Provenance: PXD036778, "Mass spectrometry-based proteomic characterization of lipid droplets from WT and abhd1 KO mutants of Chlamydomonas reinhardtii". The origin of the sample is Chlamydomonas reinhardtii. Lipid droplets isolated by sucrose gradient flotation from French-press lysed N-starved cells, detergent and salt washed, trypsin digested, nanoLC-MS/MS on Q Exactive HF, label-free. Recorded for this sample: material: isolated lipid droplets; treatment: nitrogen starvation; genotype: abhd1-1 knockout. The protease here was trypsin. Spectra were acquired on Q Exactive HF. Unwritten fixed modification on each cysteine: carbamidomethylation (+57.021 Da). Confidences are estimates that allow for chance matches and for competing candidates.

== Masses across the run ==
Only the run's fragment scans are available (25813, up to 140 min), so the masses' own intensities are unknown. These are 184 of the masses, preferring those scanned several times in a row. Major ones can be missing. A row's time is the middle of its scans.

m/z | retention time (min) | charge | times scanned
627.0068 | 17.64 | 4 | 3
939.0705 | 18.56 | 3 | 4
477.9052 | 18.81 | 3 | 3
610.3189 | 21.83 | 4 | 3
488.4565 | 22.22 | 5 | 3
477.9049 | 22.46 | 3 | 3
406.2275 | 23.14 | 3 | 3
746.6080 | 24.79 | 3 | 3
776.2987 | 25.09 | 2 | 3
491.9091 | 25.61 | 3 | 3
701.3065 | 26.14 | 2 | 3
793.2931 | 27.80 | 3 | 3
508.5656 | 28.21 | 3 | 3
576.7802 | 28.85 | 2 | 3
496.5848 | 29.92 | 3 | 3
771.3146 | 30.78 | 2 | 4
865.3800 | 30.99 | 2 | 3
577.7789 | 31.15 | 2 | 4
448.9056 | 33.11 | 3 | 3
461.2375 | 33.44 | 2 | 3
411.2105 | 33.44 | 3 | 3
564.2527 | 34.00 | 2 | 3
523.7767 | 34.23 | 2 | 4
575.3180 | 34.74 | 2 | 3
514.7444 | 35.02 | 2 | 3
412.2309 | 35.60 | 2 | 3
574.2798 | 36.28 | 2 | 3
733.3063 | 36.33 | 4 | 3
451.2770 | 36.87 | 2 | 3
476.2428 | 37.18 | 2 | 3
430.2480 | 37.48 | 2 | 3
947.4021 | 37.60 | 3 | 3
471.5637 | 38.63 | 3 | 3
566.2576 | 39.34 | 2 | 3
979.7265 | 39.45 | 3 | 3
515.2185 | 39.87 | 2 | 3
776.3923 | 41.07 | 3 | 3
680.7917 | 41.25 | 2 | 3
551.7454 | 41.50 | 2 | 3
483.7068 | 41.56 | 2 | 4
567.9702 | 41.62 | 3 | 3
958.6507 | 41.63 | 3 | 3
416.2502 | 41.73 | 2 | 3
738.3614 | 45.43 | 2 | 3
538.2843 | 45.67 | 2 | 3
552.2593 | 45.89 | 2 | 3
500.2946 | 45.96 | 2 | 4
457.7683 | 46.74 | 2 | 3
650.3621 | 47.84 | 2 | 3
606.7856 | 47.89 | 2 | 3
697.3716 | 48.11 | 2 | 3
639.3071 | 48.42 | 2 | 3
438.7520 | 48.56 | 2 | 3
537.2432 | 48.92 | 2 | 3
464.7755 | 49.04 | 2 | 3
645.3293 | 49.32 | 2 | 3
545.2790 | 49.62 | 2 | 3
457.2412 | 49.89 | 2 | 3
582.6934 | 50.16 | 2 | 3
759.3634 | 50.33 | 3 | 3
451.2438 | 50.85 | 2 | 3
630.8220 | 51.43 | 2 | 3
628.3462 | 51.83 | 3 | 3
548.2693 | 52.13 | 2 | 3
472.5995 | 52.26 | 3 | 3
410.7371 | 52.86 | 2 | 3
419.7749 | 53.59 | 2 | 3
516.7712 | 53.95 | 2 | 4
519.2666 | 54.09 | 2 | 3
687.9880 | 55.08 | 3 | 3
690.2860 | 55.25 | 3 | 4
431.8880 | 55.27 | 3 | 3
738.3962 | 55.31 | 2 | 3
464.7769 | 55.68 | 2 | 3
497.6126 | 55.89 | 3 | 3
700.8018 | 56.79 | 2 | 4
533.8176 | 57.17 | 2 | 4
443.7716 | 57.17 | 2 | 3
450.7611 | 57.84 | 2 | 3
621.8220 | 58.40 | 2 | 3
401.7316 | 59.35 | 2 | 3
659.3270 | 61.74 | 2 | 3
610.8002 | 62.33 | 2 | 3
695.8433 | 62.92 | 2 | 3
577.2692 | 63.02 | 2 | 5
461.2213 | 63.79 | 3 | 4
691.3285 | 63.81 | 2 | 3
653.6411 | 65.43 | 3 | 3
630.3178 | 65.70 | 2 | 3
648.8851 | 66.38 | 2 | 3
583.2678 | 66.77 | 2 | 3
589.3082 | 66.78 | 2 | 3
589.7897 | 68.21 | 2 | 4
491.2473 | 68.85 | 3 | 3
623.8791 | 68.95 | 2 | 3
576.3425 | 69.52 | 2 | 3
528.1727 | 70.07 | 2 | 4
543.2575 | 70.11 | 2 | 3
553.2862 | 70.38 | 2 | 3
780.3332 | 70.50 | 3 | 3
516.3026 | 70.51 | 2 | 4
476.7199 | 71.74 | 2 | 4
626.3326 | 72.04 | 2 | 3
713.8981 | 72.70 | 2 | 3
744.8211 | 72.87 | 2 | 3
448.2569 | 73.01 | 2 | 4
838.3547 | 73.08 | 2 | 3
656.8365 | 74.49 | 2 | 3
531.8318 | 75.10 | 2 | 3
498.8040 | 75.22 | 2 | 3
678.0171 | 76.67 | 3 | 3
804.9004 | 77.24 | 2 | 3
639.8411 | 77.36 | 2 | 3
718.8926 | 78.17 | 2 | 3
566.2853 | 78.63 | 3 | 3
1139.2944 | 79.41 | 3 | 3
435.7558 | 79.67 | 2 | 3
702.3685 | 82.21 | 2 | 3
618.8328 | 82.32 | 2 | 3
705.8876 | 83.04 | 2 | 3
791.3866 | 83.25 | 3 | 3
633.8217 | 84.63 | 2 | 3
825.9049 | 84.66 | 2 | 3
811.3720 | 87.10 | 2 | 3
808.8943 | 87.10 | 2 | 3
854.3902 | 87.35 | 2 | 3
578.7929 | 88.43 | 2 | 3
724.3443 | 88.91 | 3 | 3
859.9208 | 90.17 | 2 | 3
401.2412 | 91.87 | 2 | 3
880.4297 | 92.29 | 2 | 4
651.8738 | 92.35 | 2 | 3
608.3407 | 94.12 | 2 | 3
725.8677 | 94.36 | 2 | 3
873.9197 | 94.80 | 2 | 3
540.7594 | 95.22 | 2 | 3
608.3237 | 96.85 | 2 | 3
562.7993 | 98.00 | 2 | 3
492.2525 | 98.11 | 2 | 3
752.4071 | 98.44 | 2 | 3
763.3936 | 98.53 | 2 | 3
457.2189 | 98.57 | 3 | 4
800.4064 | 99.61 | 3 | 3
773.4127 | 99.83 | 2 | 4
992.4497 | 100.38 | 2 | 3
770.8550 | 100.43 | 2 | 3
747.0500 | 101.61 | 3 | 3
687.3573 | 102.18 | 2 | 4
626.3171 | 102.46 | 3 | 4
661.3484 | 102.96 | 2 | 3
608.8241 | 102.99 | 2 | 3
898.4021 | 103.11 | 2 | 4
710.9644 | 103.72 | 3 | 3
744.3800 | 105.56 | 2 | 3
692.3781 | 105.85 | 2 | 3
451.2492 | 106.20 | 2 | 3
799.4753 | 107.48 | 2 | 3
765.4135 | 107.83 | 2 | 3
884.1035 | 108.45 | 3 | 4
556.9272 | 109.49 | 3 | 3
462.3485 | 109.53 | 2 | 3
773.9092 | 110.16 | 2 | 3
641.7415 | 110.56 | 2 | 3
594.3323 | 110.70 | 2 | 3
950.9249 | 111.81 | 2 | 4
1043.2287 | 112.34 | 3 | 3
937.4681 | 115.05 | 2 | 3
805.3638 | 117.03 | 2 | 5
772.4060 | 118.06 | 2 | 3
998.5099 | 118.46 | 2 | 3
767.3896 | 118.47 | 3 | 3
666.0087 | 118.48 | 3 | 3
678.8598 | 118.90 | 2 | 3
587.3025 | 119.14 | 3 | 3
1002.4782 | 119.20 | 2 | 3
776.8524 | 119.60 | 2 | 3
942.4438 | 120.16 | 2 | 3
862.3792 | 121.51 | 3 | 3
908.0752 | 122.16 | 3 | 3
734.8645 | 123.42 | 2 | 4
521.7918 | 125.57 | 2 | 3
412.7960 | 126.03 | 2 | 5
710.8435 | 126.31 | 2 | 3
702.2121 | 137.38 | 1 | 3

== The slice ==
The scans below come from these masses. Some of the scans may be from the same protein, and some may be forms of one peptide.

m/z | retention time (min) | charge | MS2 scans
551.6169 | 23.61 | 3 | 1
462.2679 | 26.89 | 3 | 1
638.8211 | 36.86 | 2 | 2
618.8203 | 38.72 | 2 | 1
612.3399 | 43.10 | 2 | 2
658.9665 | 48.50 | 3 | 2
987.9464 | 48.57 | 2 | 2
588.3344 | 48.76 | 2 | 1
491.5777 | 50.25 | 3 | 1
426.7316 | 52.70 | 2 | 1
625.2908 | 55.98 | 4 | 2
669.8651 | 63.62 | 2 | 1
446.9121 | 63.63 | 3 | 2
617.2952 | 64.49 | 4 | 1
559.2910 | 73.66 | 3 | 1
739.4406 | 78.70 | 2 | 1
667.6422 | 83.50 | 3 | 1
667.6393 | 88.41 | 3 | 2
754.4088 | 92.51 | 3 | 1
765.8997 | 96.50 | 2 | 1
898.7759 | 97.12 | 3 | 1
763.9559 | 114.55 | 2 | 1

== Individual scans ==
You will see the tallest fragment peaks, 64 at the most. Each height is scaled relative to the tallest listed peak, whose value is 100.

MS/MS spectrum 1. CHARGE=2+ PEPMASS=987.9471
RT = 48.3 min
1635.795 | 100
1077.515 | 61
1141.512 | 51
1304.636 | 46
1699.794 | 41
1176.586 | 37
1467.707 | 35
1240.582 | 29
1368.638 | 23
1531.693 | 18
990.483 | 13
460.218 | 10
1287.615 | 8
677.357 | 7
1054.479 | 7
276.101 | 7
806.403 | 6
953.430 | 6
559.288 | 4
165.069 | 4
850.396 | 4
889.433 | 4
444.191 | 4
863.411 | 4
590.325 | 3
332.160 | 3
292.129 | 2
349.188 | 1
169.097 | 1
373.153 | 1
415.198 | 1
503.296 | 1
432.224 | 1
Peptide matches:
1) M(+15.99)QPAYQVSTM(+15.99)ESSSGLAR (confident)
Source protein: Uncharacterized protein (CHLRE_02g073600v5, A8I9S4)
Peaks accounted for: 276.101: b2; 332.160: internal PAY; 373.153: b3; 444.191: b4; 460.218: internal QPAY; 503.296: y5; 559.288: internal PAYQV; 590.325: y6; 677.357: y7; 806.403: y8; 850.396: y16 2+; 889.433: y9-CH4SO; 953.430: y9; 990.483: y10-CH4SO; 1054.479: y10; 1077.515: y11-CH4SO; 1141.512: y11; 1176.586: y12-CH4SO; 1240.582: y12; 1304.636: y13-CH4SO; 1368.638: y13; 1467.707: y14-CH4SO; 1531.693: y14; 1635.795: y16-CH4SO; 1699.794: y16

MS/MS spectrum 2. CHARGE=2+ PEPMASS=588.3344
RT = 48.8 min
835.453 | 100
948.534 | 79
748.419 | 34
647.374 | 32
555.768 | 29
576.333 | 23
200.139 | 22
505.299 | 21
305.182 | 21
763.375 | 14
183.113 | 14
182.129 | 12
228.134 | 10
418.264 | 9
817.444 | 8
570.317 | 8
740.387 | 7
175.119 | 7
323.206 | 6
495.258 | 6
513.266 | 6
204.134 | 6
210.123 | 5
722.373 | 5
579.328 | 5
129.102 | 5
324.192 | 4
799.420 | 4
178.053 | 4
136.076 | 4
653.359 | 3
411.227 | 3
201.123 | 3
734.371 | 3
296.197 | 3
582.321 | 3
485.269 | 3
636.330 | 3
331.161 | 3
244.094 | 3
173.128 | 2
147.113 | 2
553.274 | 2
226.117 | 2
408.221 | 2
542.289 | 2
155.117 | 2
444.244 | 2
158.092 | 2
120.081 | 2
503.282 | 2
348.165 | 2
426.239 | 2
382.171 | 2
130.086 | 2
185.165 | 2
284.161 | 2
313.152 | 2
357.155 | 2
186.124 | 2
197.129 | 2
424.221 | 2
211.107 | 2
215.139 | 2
Peptide matches:
1) QVISTAASLTGK (confident)
Source protein: Uncharacterized protein (CHLRE_07g338050v5, A8JCE9)
Peaks accounted for: 129.102: y1-H2O; 130.086: y1-NH3; 147.113: y1; 173.128: internal IS-CO; 183.113: internal IS-H2O; 186.124: y2-H2O; 197.129: internal LT-H2O; 200.139: a2; 201.123: internal IS; 204.134: y2; 210.123: b2-H2O; 211.107: b2-NH3; 215.139: internal LT; 228.134: b2; 305.182: y3; 323.206: b3-H2O; 324.192: y7 2+; 331.161: internal STAA; 411.227: b4-NH3; 418.264: y4; 505.299: y5; 576.333: y6; 579.328: p-H2O 2+; 582.321: b6-H2O; 647.374: y7; 653.359: b7-H2O; 740.387: b8-H2O; 748.419: y8; 817.444: y9-H2O; 835.453: y9; 948.534: y10

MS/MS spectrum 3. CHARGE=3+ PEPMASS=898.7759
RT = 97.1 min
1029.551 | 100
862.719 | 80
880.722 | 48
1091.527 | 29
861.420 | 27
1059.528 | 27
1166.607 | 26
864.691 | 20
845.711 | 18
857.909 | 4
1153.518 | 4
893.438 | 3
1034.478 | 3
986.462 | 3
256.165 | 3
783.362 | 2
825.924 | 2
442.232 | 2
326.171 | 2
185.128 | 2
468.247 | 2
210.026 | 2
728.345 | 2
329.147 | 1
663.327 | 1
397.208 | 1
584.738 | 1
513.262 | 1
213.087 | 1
Peptide matches:
1) LAAAGEPDLAAGCM(+15.99)ALHPGLVCTGVAR (probable)
Source protein: Uncharacterized protein (CHLRE_11g480650v5, A0A2K3D8N5)
Peaks accounted for: 185.128: b2; 213.087: internal PD; 256.165: b3; 326.171: internal PDL; 329.147: internal AAGE; 397.208: internal PDLA; 468.247: internal PDLAA; 513.262: b6; 663.327: y6; 857.909: y16 2+; 893.438: y17 2+; 1029.551: y10; 1034.478: y20-NH3 2+; 1059.528: y21-CH4SO 2+; 1091.527: y21 2+; 1166.607: y11

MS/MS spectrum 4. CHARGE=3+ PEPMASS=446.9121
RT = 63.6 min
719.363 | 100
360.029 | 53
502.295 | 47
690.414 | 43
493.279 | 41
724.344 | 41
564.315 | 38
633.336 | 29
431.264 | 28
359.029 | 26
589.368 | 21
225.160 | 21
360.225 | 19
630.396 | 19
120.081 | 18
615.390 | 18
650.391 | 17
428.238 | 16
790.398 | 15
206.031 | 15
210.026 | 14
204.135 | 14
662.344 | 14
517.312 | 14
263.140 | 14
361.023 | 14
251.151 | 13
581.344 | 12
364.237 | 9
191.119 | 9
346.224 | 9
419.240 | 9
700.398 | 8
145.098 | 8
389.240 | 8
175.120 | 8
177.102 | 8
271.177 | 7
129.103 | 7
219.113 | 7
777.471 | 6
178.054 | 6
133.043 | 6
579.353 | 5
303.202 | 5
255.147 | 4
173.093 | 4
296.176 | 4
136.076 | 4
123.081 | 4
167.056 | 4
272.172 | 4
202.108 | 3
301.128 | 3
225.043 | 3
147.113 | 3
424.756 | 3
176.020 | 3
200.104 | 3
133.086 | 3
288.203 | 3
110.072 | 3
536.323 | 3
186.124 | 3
Peptide matches:
1) HLLEACLAAGVGK (confident)
Source protein: 3-beta hydroxysteroid dehydrogenase/isomerase domain-containing protein (CHLRE_12g518650v5, A8J664)
Peaks accounted for: 110.072: immonium H; 129.103: y1-H2O; 133.043: immonium C(cam); 147.113: y1; 186.124: y2-H2O; 200.104: internal AAG; 204.135: y2; 251.151: b2; 303.202: y3; 346.224: b3-H2O; 360.225: y4; 364.237: b3; 431.264: y5; 493.279: b4; 502.295: y6; 536.323: a5; 564.315: b5; 615.390: y7; 724.344: b6
Probable co-eluting peptide: TAGGWFPR, 2+, precursor 446.23. Ions: 173.093: b2; 175.120: y1; 272.172: y2; 419.240: y3; 662.344: y5; 719.363: y6; 790.398: y7

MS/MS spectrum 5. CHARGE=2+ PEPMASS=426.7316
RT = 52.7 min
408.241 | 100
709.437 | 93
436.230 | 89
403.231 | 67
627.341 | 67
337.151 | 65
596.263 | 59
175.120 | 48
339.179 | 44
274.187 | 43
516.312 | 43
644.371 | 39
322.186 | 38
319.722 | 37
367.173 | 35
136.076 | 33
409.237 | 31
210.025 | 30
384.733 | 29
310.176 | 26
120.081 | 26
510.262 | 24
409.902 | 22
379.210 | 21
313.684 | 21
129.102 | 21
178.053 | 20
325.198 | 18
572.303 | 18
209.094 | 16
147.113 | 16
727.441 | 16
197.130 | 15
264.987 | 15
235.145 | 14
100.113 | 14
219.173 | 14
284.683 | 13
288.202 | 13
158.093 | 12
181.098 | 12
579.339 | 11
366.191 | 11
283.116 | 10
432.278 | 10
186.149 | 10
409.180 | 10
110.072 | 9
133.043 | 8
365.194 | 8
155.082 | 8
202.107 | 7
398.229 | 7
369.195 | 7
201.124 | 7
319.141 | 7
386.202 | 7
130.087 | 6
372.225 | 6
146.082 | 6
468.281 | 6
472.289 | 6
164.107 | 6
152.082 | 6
Peptide matches:
1) (-17.03)-QPQIEVR (confident)
Source protein: Uncharacterized protein (CHLRE_11g480650v5, A0A2K3D8N5)
Peaks accounted for: 158.093: y1-NH3; 175.120: y1; 181.098: a2; 209.094: b2; 274.187: y2; 313.684: y5-H2O 2+; 319.141: b3-H2O; 337.151: b3; 386.202: y3-NH3; 403.231: y3; 516.312: y4; 627.341: y5-NH3; 644.371: y5

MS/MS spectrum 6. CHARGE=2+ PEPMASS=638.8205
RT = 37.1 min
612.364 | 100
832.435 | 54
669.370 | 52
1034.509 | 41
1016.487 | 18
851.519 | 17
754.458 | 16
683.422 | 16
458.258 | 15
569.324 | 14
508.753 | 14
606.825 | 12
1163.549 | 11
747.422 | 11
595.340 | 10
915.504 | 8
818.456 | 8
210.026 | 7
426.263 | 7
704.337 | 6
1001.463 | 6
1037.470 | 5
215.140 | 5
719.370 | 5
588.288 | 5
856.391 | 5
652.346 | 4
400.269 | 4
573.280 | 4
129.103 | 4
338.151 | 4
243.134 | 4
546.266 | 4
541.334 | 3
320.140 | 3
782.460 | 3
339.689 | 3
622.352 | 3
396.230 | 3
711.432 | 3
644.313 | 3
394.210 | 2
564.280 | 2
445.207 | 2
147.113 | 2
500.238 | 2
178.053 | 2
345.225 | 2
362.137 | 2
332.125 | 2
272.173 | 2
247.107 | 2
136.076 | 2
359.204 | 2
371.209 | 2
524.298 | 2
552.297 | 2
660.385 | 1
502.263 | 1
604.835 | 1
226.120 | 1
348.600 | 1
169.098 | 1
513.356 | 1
Peptide matches:
1) (-17.03)-QYSPASM(+15.99)RPIK (probable)
Source protein: Uncharacterized protein (CHLRE_07g338050v5, A8JCE9)
Peaks accounted for: 129.103: y1-H2O; 136.076: immonium Y; 147.113: y1; 247.107: a2; 362.137: b3; 458.258: y8 2+; 513.356: y4; 606.825: p-CH4SO 2+; 660.385: y5; 683.422: y6-CH4SO; 747.422: y6; 754.458: y7-CH4SO; 818.456: y7; 856.391: b8-CH4SO; 915.504: y8

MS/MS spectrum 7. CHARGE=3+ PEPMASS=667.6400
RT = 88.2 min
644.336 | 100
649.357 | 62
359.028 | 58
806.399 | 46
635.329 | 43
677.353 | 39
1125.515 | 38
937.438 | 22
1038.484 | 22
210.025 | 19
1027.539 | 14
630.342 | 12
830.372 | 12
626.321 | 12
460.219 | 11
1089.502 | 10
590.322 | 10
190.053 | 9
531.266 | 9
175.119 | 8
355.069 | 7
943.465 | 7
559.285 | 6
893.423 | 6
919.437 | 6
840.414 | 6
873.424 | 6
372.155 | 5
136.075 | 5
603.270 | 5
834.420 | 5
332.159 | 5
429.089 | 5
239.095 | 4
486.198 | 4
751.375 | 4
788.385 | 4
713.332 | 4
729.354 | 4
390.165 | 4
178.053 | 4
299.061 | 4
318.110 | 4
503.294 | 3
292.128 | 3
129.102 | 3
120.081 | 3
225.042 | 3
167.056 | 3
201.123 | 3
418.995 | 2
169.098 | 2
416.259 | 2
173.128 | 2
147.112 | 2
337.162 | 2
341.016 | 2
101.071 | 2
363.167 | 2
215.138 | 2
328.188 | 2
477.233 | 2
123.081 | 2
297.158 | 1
Compared with scan 1, the neutral mass is about 26.02 Da heavier. Recurring here: scan 1's y5, y6, y7 and y8.
Peptide matches:
1) (+42.01)-M(+15.99)QPAYQVSTMESSSGLAR (confident)
Source protein: Uncharacterized protein (CHLRE_02g073600v5, A8I9S4)
Peaks accounted for: 101.071: immonium Q; 136.075: immonium Y; 175.119: y1; 190.053: b1; 318.110: b2; 332.159: internal PAY; 363.167: internal AYQ; 416.259: y4; 460.219: y9-H2O 2+; 486.198: b4; 503.294: y5; 559.285: internal PAYQV; 590.322: y6; 677.353: y7; 788.385: y8-H2O; 806.399: y8; 919.437: y9-H2O; 937.438: y9; 1038.484: y10; 1125.515: y11

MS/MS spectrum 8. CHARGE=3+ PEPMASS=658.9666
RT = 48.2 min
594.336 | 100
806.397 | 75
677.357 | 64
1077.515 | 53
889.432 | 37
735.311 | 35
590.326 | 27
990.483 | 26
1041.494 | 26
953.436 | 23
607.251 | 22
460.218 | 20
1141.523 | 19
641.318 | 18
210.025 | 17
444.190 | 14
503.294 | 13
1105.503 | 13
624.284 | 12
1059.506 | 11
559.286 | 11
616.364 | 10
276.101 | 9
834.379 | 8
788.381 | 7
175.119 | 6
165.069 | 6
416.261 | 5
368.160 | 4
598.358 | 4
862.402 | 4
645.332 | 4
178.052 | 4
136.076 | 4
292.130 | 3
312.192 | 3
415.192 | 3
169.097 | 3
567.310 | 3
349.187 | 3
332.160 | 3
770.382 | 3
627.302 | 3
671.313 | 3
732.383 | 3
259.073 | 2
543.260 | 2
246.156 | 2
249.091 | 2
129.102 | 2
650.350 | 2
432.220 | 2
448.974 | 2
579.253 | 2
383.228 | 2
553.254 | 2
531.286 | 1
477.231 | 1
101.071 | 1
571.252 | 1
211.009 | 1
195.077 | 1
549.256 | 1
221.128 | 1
The same neutral mass as scan 1, in a different charge state and at about the same time. The peaks in common include scan 1's b2, b4, y5, y6, y7, y8, y9 and y11.
Peptide matches:
1) M(+15.99)QPAYQVSTM(+15.99)ESSSGLAR (confident)
Source protein: Uncharacterized protein (CHLRE_02g073600v5, A8I9S4)
Peaks accounted for: 101.071: immonium Q; 136.076: immonium Y; 169.097: internal PA; 175.119: y1; 246.156: y2; 249.091: internal TM(+15.99); 259.073: b2-NH3; 276.101: b2; 292.130: internal YQ; 332.160: internal PAY; 416.261: y4; 444.190: b4; 460.218: internal QPAY; 503.294: y5; 559.286: internal PAYQV; 590.326: y6; 607.251: b5; 671.313: b6-CH4SO; 677.357: y7; 735.311: b6; 770.382: b7-CH4SO; 788.381: y8-H2O; 806.397: y8; 834.379: b7; 889.432: y9-CH4SO; 953.436: y9; 990.483: y10-CH4SO; 1077.515: y11-CH4SO; 1105.503: b10-CH4SO; 1141.523: y11

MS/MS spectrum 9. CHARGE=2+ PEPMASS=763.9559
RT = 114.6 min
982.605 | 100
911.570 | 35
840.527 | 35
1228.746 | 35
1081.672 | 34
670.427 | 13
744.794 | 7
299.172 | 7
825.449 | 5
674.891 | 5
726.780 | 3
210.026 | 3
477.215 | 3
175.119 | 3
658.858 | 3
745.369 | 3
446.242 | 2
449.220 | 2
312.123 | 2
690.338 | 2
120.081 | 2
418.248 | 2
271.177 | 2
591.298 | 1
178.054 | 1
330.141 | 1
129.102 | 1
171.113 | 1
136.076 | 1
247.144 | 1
Peptide matches:
1) VAQFVAAGLPVVVTR (confident)
Source protein: Cytidyltransferase-like domain-containing protein (CHLRE_06g278116v5, A0A2K3DNV8)
Peaks accounted for: 120.081: immonium F; 171.113: b2; 175.119: y1; 247.144: internal FV; 271.177: a3; 299.172: b3; 418.248: a4; 446.242: b4; 670.427: y6; 840.527: y8; 911.570: y9; 982.605: y10; 1081.672: y11; 1228.746: y12

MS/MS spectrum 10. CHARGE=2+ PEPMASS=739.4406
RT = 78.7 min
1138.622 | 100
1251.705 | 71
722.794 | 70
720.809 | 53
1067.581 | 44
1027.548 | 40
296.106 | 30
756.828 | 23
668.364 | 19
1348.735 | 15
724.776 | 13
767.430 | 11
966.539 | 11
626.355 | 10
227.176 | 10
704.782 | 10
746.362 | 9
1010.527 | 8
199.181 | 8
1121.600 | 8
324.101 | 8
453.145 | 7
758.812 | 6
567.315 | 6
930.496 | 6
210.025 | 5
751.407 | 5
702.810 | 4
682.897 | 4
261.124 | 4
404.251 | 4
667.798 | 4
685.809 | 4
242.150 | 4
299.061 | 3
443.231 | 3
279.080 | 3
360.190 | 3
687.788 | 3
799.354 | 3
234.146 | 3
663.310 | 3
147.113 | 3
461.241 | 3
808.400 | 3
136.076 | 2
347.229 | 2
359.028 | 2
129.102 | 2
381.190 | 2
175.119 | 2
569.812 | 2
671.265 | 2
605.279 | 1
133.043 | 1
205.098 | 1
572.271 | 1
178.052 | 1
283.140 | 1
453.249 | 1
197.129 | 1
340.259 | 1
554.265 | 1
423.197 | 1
Peptide matches:
1) ILIATTNRTFSIK (confident)
Source protein: 3-beta hydroxysteroid dehydrogenase/isomerase domain-containing protein (CHLRE_12g518650v5, A8J664)
Peaks accounted for: 129.102: y1-H2O; 147.113: y1; 199.181: a2; 227.176: b2; 340.259: b3; 347.229: y3; 569.812: y10 2+; 626.355: y11 2+; 682.897: y12 2+; 966.539: y8; 1067.581: y9; 1121.600: y10-NH3; 1138.622: y10; 1251.705: y11
Probable co-eluting peptide: CYEPYVTYGLSK, 2+, precursor 740.34. Ions: 234.146: y2; 324.101: b2; 404.251: y4; 453.145: b3; 567.315: y5; 668.364: y6; 767.430: y7; 930.496: y8; 1027.548: y9

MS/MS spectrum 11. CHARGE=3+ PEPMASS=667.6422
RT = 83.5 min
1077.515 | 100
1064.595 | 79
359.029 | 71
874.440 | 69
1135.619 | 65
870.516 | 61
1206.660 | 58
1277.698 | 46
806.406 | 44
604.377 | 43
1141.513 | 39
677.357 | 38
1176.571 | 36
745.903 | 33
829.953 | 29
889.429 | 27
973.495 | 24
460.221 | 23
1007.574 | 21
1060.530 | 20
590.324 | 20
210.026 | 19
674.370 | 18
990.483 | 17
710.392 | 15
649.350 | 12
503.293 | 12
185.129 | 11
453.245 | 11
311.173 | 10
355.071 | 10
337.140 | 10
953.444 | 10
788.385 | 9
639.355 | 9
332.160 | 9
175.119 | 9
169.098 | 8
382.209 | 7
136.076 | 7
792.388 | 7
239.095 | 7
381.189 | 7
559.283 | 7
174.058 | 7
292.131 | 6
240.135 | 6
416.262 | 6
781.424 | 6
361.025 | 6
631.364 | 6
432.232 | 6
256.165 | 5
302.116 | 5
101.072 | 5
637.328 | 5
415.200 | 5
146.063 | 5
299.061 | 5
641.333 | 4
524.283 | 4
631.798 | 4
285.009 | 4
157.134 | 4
The same precursor as scan 7, but 5 min earlier. A modification may sit on another residue here, which would move the fragments between the two sites. Shared peaks include that scan's y1, y4, y5, y6, y7 and y8.
Peptide matches:
1) (+42.01)-MQPAYQVSTM(+15.99)ESSSGLAR (confident)
Source protein: Uncharacterized protein (CHLRE_02g073600v5, A8I9S4)
Peaks accounted for: 101.072: immonium Q; 136.076: immonium Y; 146.063: a1; 174.058: b1; 175.119: y1; 302.116: b2; 416.262: y4; 503.293: y5; 590.324: y6; 677.357: y7; 788.385: y8-H2O; 806.406: y8; 990.483: y10-CH4SO; 1077.515: y11-CH4SO; 1141.513: y11

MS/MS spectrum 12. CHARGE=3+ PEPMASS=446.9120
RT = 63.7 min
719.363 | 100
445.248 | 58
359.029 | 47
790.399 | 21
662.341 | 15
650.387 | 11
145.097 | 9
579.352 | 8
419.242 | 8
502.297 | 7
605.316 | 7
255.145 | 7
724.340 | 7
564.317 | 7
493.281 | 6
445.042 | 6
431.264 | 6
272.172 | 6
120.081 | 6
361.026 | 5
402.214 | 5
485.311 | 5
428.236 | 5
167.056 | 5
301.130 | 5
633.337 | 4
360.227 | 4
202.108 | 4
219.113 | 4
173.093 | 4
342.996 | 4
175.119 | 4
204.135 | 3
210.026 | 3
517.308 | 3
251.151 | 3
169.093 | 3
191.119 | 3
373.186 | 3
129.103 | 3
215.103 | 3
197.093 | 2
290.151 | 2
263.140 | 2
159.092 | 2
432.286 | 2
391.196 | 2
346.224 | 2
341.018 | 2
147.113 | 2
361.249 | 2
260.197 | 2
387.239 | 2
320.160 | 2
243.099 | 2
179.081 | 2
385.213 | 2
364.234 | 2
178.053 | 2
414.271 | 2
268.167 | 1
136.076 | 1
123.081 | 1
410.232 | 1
Same precursor as scan 4 and at about the same time. Shared peaks include that scan's b4, b5, b6, y1, y2, y4, y5 and y6.
Peptide matches:
1) HLLEACLAAGVGK (probable)
Source protein: 3-beta hydroxysteroid dehydrogenase/isomerase domain-containing protein (CHLRE_12g518650v5, A8J664)
Peaks accounted for: 129.103: y1-H2O; 147.113: y1; 204.135: y2; 251.151: b2; 346.224: b3-H2O; 360.227: y4; 364.234: b3; 431.264: y5; 493.281: b4; 502.297: y6; 564.317: b5; 724.340: b6
Probable co-eluting peptide: TAGGWFPR, 2+, precursor 446.23. Ions: 173.093: b2; 175.119: y1; 272.172: y2; 419.242: y3; 605.316: y4; 662.341: y5; 719.363: y6; 790.399: y7

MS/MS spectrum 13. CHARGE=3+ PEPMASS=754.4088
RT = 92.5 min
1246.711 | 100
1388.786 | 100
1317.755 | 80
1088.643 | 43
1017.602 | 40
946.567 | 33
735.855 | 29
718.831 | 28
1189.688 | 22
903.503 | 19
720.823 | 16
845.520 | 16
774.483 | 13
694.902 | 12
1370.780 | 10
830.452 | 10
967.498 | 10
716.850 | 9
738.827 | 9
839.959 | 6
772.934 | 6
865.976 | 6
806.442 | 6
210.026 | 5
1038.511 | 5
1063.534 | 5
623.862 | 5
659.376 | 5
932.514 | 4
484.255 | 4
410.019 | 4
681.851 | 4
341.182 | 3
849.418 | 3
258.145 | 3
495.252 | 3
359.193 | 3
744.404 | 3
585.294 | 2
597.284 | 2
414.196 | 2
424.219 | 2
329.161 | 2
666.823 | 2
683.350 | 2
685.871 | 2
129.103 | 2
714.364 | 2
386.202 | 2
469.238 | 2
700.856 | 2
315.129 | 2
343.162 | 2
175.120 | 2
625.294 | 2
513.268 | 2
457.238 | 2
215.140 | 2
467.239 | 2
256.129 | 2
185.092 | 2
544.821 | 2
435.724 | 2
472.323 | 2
Peptide matches:
1) SGITTAADGVAAGTAATASSKALLR (confident)
Source protein: 3-beta hydroxysteroid dehydrogenase/isomerase domain-containing protein (CHLRE_12g518650v5, A8J664)
Peaks accounted for: 175.120: y1; 215.140: internal IT; 258.145: b3; 315.129: internal AADG; 341.182: b4-H2O; 343.162: internal ADGV; 359.193: b4; 472.323: y4; 513.268: b6-H2O; 544.821: y11 2+; 623.862: y13 2+; 659.376: y14 2+; 694.902: y15 2+; 772.934: y17 2+; 774.483: y7; 830.452: y18 2+; 845.520: y8; 865.976: y19 2+; 946.567: y9; 1017.602: y10; 1088.643: y11; 1189.688: y12; 1246.711: y13; 1317.755: y14; 1370.780: y15-H2O; 1388.786: y15

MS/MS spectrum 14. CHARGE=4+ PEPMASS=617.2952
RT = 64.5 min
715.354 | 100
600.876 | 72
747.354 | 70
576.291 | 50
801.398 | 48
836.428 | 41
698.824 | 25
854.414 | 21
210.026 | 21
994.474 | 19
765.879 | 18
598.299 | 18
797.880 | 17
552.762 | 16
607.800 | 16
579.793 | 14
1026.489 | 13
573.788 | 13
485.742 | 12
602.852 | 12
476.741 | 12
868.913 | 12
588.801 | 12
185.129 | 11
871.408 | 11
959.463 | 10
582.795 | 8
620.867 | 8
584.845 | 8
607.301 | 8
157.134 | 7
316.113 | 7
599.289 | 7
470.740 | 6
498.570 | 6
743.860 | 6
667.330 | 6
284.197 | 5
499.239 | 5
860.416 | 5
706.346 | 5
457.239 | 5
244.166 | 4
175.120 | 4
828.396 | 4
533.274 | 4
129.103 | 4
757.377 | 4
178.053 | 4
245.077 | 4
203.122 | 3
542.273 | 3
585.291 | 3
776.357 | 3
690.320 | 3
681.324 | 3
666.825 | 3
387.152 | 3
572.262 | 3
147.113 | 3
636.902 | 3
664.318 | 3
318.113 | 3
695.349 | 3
Peptide matches:
1) ALVMADEAATPYAARPM(+15.99)DHYTR (probable)
Source protein: 3-beta hydroxysteroid dehydrogenase/isomerase domain-containing protein (CHLRE_12g518650v5, A8J664)
Peaks accounted for: 157.134: a2; 175.120: y1; 185.129: b2; 284.197: b3; 316.113: internal ADE; 318.113: internal MAD; 387.152: internal ADEA; 498.570: y12 3+; 576.291: y4; 666.825: y11-CH4SO 2+; 690.320: y11-NH3 2+; 698.824: y11 2+; 715.354: y12-CH4SO 2+; 747.354: y12 2+; 757.377: b15-H2O 2+; 765.879: y13-CH4SO 2+; 797.880: y13 2+; 854.414: b9-H2O; 868.913: y15 2+; 871.408: y7-CH4SO

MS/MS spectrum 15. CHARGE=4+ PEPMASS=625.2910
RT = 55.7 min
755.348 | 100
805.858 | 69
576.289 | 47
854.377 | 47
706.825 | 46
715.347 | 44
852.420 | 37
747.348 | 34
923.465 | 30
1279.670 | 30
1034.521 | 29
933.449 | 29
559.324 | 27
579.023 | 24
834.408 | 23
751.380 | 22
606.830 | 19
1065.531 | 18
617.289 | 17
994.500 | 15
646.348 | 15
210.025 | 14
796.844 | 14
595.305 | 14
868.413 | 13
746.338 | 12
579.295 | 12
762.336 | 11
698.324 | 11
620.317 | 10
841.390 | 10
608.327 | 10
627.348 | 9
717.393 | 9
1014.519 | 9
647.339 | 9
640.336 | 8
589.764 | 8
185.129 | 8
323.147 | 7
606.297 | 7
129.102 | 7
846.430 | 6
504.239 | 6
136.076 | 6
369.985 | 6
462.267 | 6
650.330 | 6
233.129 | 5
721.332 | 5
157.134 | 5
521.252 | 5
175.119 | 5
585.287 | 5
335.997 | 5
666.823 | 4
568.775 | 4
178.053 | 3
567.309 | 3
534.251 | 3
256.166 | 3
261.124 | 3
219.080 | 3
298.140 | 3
Peptide matches:
1) ALVM(+15.99)ADEAATPYAARPM(+31.99)DHYTR (unlikely)
Source protein: 3-beta hydroxysteroid dehydrogenase/isomerase domain-containing protein (CHLRE_12g518650v5, A8J664), if the peptide is right
Peaks accounted for: 136.076: immonium Y; 157.134: a2; 175.119: y1; 185.129: b2; 576.289: y4; 589.764: y9 2+; 617.289: b6; 706.825: y11 2+; 746.338: b7; 755.348: y12 2+; 841.390: y14 2+

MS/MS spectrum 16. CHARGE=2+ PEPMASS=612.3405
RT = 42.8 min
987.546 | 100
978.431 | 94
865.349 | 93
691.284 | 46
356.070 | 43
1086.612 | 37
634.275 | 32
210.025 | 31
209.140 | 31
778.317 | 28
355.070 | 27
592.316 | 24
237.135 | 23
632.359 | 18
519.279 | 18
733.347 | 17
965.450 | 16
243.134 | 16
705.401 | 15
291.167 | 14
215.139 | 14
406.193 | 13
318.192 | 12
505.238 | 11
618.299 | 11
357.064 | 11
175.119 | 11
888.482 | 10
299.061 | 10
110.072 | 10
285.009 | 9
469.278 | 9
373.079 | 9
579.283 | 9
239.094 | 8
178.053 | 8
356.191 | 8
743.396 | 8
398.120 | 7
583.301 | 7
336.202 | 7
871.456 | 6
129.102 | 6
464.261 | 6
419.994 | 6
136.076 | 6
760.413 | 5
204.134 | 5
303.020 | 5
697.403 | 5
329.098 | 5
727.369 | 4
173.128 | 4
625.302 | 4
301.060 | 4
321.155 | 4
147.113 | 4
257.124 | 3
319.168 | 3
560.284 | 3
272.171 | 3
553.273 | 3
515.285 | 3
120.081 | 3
Peptide matches:
1) HVVQQLLDSGK (confident)
Source protein: 3-beta hydroxysteroid dehydrogenase/isomerase domain-containing protein (CHLRE_12g518650v5, A8J664)
Peaks accounted for: 110.072: immonium H; 129.102: y1-H2O; 147.113: y1; 204.134: y2; 209.140: a2; 237.135: b2; 291.167: y3; 318.192: b3-H2O; 336.202: b3; 356.191: internal VQQ; 406.193: y4; 464.261: b4; 469.278: internal VQQL; 519.279: y5; 592.316: b5; 632.359: y6; 705.401: b6; 743.396: y7-NH3; 760.413: y7; 871.456: y8-NH3; 888.482: y8; 987.546: y9; 1086.612: y10

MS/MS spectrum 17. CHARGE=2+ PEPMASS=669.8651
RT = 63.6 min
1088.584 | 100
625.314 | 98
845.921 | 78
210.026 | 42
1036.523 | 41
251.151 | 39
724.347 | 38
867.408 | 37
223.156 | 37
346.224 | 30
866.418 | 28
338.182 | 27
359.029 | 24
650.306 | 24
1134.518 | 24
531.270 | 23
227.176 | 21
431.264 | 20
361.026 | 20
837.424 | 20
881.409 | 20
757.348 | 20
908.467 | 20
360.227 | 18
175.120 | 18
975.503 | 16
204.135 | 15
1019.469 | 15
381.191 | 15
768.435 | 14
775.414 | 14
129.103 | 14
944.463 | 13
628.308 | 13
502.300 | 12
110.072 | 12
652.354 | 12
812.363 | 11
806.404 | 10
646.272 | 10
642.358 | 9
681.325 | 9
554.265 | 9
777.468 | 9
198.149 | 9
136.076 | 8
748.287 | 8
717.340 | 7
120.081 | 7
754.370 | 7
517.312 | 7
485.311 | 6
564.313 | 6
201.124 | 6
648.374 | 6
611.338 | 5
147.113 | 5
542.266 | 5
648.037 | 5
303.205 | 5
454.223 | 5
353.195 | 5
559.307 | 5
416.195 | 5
The same neutral mass as scan 4, at another charge and at about the same time. The peaks in common include that scan's b5, b6, y1, y2, y3, y4, y5 and y6.
Peptide matches:
1) HLLEACLAAGVGK (confident)
Source protein: 3-beta hydroxysteroid dehydrogenase/isomerase domain-containing protein (CHLRE_12g518650v5, A8J664)
Peaks accounted for: 110.072: immonium H; 129.103: y1-H2O; 147.113: y1; 204.135: y2; 223.156: a2; 251.151: b2; 303.205: y3; 346.224: b3-H2O; 360.227: y4; 416.195: internal ACLA; 431.264: y5; 502.300: y6; 564.313: b5; 724.347: b6; 775.414: y8; 837.424: b7; 908.467: b8; 975.503: y10; 1036.523: b10; 1088.584: y11

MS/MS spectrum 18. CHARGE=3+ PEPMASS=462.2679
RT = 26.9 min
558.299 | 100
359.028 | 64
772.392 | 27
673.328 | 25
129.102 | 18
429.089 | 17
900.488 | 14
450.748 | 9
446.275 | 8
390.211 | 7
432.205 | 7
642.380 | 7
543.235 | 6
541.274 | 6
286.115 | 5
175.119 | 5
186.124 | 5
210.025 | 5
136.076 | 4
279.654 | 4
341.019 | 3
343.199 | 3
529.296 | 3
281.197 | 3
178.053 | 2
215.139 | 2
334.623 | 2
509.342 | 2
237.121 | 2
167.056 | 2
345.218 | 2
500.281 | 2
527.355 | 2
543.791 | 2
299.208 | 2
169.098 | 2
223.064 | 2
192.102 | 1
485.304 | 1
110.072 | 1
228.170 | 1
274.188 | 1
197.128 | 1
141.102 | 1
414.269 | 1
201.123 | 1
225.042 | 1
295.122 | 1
Peptide matches:
1) GKLSVKVDPASQR (confident)
Source protein: Aconitate hydratase, mitochondrial (CHLRE_01g042750v5, A0A2K3E7I5)
Peaks accounted for: 141.102: b3-H2O 2+; 169.098: b2-NH3; 175.119: y1; 186.124: b2; 201.123: internal LS; 228.170: internal VK; 279.654: y5 2+; 281.197: b3-H2O; 299.208: b3; 343.199: internal KVD; 390.211: y3; 414.269: internal SVKV; 450.748: y8 2+; 485.304: b5; 500.281: y9 2+; 541.274: y5-NH3; 543.791: y10 2+; 558.299: y5; 673.328: y6; 772.392: y7; 900.488: y8

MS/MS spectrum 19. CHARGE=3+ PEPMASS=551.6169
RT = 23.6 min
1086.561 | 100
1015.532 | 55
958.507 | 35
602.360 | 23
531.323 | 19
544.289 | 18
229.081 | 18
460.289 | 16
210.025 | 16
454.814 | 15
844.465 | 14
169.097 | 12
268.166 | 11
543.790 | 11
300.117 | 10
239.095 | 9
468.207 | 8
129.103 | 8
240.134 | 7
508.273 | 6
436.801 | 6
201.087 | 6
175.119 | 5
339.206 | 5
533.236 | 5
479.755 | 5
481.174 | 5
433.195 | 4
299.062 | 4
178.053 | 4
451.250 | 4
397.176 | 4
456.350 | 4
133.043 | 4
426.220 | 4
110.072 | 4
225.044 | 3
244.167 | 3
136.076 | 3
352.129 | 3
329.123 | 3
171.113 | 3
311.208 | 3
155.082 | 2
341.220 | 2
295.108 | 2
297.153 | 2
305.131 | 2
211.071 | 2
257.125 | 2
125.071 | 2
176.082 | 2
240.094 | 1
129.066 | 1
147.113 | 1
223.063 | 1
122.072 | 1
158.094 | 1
Peptide matches:
1) (+42.01)-ADAPAVAGGGGGGAAAGAGKK (likely)
Source protein: 3-beta hydroxysteroid dehydrogenase/isomerase domain-containing protein (CHLRE_12g518650v5, A8J664), if the peptide is right
Peaks accounted for: 129.066: internal AG; 129.103: y1-H2O; 147.113: y1; 169.097: internal AP; 171.113: internal AV; 201.087: a2; 211.071: b2-H2O; 229.081: b2; 240.134: internal APA; 257.125: internal GGAA; 268.166: internal PAV; 300.117: b3; 397.176: b4; 451.250: y12 2+; 460.289: y5; 468.207: b5; 479.755: y13 2+; 508.273: y14 2+; 531.323: y6; 543.790: y15 2+; 602.360: y7; 844.465: y11; 958.507: y13; 1015.532: y14; 1086.561: y15

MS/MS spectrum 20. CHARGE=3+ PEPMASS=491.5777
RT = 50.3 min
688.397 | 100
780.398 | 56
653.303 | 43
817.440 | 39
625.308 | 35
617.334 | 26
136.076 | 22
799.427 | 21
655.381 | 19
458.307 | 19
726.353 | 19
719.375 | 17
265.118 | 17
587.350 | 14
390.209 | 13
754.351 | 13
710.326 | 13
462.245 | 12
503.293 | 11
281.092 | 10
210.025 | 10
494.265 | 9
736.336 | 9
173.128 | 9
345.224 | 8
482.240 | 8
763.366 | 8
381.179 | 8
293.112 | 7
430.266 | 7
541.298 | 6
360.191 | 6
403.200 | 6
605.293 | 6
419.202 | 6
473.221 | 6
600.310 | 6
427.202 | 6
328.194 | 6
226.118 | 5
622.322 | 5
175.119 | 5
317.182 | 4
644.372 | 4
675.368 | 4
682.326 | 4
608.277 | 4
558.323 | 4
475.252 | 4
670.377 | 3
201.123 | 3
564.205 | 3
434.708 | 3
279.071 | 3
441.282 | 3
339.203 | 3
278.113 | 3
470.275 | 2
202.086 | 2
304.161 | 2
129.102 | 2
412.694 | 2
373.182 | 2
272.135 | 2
Peptide matches:
1) RDFAYTPQISM(+15.99)K (confident)
Source protein: 3-beta hydroxysteroid dehydrogenase/isomerase domain-containing protein (CHLRE_12g518650v5, A8J664)
Peaks accounted for: 129.102: y1-H2O; 136.076: immonium Y; 272.135: b2; 317.182: y3-CH4SO; 328.194: y6-CH4SO 2+; 339.203: internal PQI; 360.191: y6 2+; 381.179: y3; 419.202: b3; 430.266: y4-CH4SO; 494.265: y4; 558.323: y5-CH4SO; 605.293: y5-NH3; 622.322: y5; 625.308: a5; 653.303: b5; 655.381: y6-CH4SO; 719.375: y6; 726.353: a6; 736.336: b6-H2O; 754.351: b6
Probable co-eluting peptide: YETELGLR, 2+, precursor 490.76. Ions: 175.119: y1; 293.112: b2; 345.224: y3; 458.307: y4; 587.350: y5; 688.397: y6; 817.440: y7

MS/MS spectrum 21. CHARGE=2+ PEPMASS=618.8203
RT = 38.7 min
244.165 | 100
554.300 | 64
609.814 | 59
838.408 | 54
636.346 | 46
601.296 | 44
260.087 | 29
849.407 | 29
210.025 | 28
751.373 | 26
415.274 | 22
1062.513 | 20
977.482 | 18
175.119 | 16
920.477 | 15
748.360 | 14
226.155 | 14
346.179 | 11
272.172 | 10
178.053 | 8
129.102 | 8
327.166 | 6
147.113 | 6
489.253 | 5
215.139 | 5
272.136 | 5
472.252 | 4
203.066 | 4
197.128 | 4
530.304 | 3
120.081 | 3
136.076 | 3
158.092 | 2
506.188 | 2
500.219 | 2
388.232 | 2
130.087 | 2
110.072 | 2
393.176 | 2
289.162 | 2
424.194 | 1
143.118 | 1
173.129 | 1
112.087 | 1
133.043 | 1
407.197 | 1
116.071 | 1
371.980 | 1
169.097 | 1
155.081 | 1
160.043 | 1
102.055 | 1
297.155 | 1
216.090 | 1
Peptide matches:
1) ELRSDFTVNR (confident)
Source protein: 3-beta hydroxysteroid dehydrogenase/isomerase domain-containing protein (CHLRE_12g518650v5, A8J664)
Peaks accounted for: 102.055: a1; 112.087: immonium R-NH3; 120.081: immonium F; 158.092: y1-NH3; 175.119: y1; 203.066: internal SD; 215.139: a2; 272.136: y2-NH3; 289.162: y2; 388.232: y3; 472.252: y4-NH3; 489.253: y8-NH3 2+; 554.300: y9 2+; 601.296: b5; 609.814: p-H2O 2+; 636.346: y5; 748.360: b6; 751.373: y6; 838.408: y7; 849.407: b7; 977.482: y8-NH3; 1062.513: b9

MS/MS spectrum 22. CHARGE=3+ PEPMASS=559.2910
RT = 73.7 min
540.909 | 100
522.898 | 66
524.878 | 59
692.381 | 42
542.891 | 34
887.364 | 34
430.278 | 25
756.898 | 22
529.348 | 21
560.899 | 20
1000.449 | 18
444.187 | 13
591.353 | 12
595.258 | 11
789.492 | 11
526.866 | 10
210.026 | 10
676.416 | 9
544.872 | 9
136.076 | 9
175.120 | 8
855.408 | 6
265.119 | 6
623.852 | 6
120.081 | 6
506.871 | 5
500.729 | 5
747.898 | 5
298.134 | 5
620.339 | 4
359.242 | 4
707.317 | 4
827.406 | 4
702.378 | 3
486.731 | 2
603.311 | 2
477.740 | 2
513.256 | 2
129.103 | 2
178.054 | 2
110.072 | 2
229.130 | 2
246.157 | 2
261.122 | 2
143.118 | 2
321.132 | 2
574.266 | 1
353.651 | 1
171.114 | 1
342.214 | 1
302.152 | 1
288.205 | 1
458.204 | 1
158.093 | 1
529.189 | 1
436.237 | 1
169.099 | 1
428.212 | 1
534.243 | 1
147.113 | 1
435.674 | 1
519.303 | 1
Peptide matches:
1) YEHERGDLFVALAR (confident)
Source protein: Uncharacterized protein (CHLRE_07g338050v5, A8JCE9)
Peaks accounted for: 110.072: immonium H; 120.081: immonium F; 136.076: immonium Y; 158.093: y1-NH3; 175.120: y1; 229.130: y2-NH3; 246.157: y2; 265.119: a2; 342.214: y3-NH3; 359.242: y3; 430.278: y4; 435.674: b7-NH3 2+; 444.187: b7 2+; 458.204: internal ERGD; 500.729: b8 2+; 529.348: y5; 574.266: b9 2+; 623.852: y11 2+; 676.416: y6; 692.381: y12 2+; 747.898: y13-H2O 2+; 756.898: y13 2+; 887.364: b7; 1000.449: b8

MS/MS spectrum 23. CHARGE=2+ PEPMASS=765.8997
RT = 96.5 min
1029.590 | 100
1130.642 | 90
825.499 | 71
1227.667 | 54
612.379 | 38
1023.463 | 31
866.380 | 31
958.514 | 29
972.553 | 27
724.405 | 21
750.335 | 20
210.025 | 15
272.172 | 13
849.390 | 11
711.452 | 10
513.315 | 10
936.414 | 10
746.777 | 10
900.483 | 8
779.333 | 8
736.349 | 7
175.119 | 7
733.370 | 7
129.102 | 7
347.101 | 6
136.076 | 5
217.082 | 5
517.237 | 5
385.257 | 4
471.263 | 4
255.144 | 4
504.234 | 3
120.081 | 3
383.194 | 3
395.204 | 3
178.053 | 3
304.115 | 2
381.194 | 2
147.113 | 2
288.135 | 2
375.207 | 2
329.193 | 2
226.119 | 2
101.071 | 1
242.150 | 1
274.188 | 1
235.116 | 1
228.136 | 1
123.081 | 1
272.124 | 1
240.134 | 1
Peptide matches:
1) TDSPTGFNVVQIPR (confident)
Source protein: UDP-N-acetylglucosamine transferase subunit ALG14 (CHLRE_16g669950v5, A8JB53)
Peaks accounted for: 101.071: immonium Q; 120.081: immonium F; 175.119: y1; 217.082: b2; 228.136: internal VQ; 242.150: internal QI; 255.144: y2-NH3; 272.172: y2; 304.115: b3; 385.257: y3; 513.315: y4; 517.237: internal PTGFN; 612.379: y5; 711.452: y6; 825.499: y7; 972.553: y8; 1029.590: y9; 1130.642: y10; 1227.667: y11

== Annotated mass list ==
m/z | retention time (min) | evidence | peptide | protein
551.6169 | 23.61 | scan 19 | (+42.01)-ADAPAVAGGGGGGAAAGAGKK (uncertain) | 3-beta hydroxysteroid dehydrogenase/isomerase domain-containing protein (A8J664), if the peptide is right
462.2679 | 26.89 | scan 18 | GKLSVKVDPASQR | Aconitate hydratase, mitochondrial (A0A2K3E7I5)
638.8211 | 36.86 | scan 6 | (-17.03)-QYSPASM(+15.99)RPIK | Uncharacterized protein (A8JCE9)
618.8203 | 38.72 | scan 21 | ELRSDFTVNR | 3-beta hydroxysteroid dehydrogenase/isomerase domain-containing protein (A8J664)
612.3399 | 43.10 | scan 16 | HVVQQLLDSGK | 3-beta hydroxysteroid dehydrogenase/isomerase domain-containing protein (A8J664)
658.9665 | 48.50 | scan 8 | M(+15.99)QPAYQVSTM(+15.99)ESSSGLAR | Uncharacterized protein (A8I9S4)
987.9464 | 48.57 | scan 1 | M(+15.99)QPAYQVSTM(+15.99)ESSSGLAR | Uncharacterized protein (A8I9S4)
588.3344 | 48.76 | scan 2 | QVISTAASLTGK | Uncharacterized protein (A8JCE9)
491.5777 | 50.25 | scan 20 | RDFAYTPQISM(+15.99)K | 3-beta hydroxysteroid dehydrogenase/isomerase domain-containing protein (A8J664)
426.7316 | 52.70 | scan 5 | (-17.03)-QPQIEVR | Uncharacterized protein (A0A2K3D8N5)
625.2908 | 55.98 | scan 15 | ALVM(+15.99)ADEAATPYAARPM(+31.99)DHYTR (only a guess) | 3-beta hydroxysteroid dehydrogenase/isomerase domain-containing protein (A8J664), if the peptide is right
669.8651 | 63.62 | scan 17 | HLLEACLAAGVGK | 3-beta hydroxysteroid dehydrogenase/isomerase domain-containing protein (A8J664)
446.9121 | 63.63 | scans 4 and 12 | HLLEACLAAGVGK | 3-beta hydroxysteroid dehydrogenase/isomerase domain-containing protein (A8J664)
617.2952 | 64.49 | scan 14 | ALVMADEAATPYAARPM(+15.99)DHYTR | 3-beta hydroxysteroid dehydrogenase/isomerase domain-containing protein (A8J664)
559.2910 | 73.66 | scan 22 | YEHERGDLFVALAR | Uncharacterized protein (A8JCE9)
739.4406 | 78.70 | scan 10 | ILIATTNRTFSIK | 3-beta hydroxysteroid dehydrogenase/isomerase domain-containing protein (A8J664)
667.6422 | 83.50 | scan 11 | (+42.01)-MQPAYQVSTM(+15.99)ESSSGLAR | Uncharacterized protein (A8I9S4)
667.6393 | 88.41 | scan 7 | (+42.01)-M(+15.99)QPAYQVSTMESSSGLAR | Uncharacterized protein (A8I9S4)
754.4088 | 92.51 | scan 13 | SGITTAADGVAAGTAATASSKALLR | 3-beta hydroxysteroid dehydrogenase/isomerase domain-containing protein (A8J664)
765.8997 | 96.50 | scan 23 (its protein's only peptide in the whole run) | TDSPTGFNVVQIPR | UDP-N-acetylglucosamine transferase subunit ALG14 (A8JB53) (rests on one peptide)
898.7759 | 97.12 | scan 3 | LAAAGEPDLAAGCM(+15.99)ALHPGLVCTGVAR | Uncharacterized protein (A0A2K3D8N5)
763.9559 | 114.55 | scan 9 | VAQFVAAGLPVVVTR | Cytidyltransferase-like domain-containing protein (A0A2K3DNV8)

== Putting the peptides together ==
- Scans 2, 6 and 22: 3 peptides of Uncharacterized protein (CHLRE_07g338050v5, A8JCE9). These scans cover residues 59-70, 232-245 and 356-366 of its 366 residues.
- Scans 3 and 5: 2 peptides of Uncharacterized protein (CHLRE_11g480650v5, A0A2K3D8N5). These scans cover residues 99-105 and 263-289 of its 380 residues.
- Scans 4, 10, 12, 13, 14, 16, 17, 20 and 21: 7 peptides of 3-beta hydroxysteroid dehydrogenase/isomerase domain-containing protein (CHLRE_12g518650v5, A8J664). These scans cover residues 6-30, 43-53, 122-134, 149-170, 327-349 and 353-364 of its 401 residues. Scans 15 and 19 may belong here too.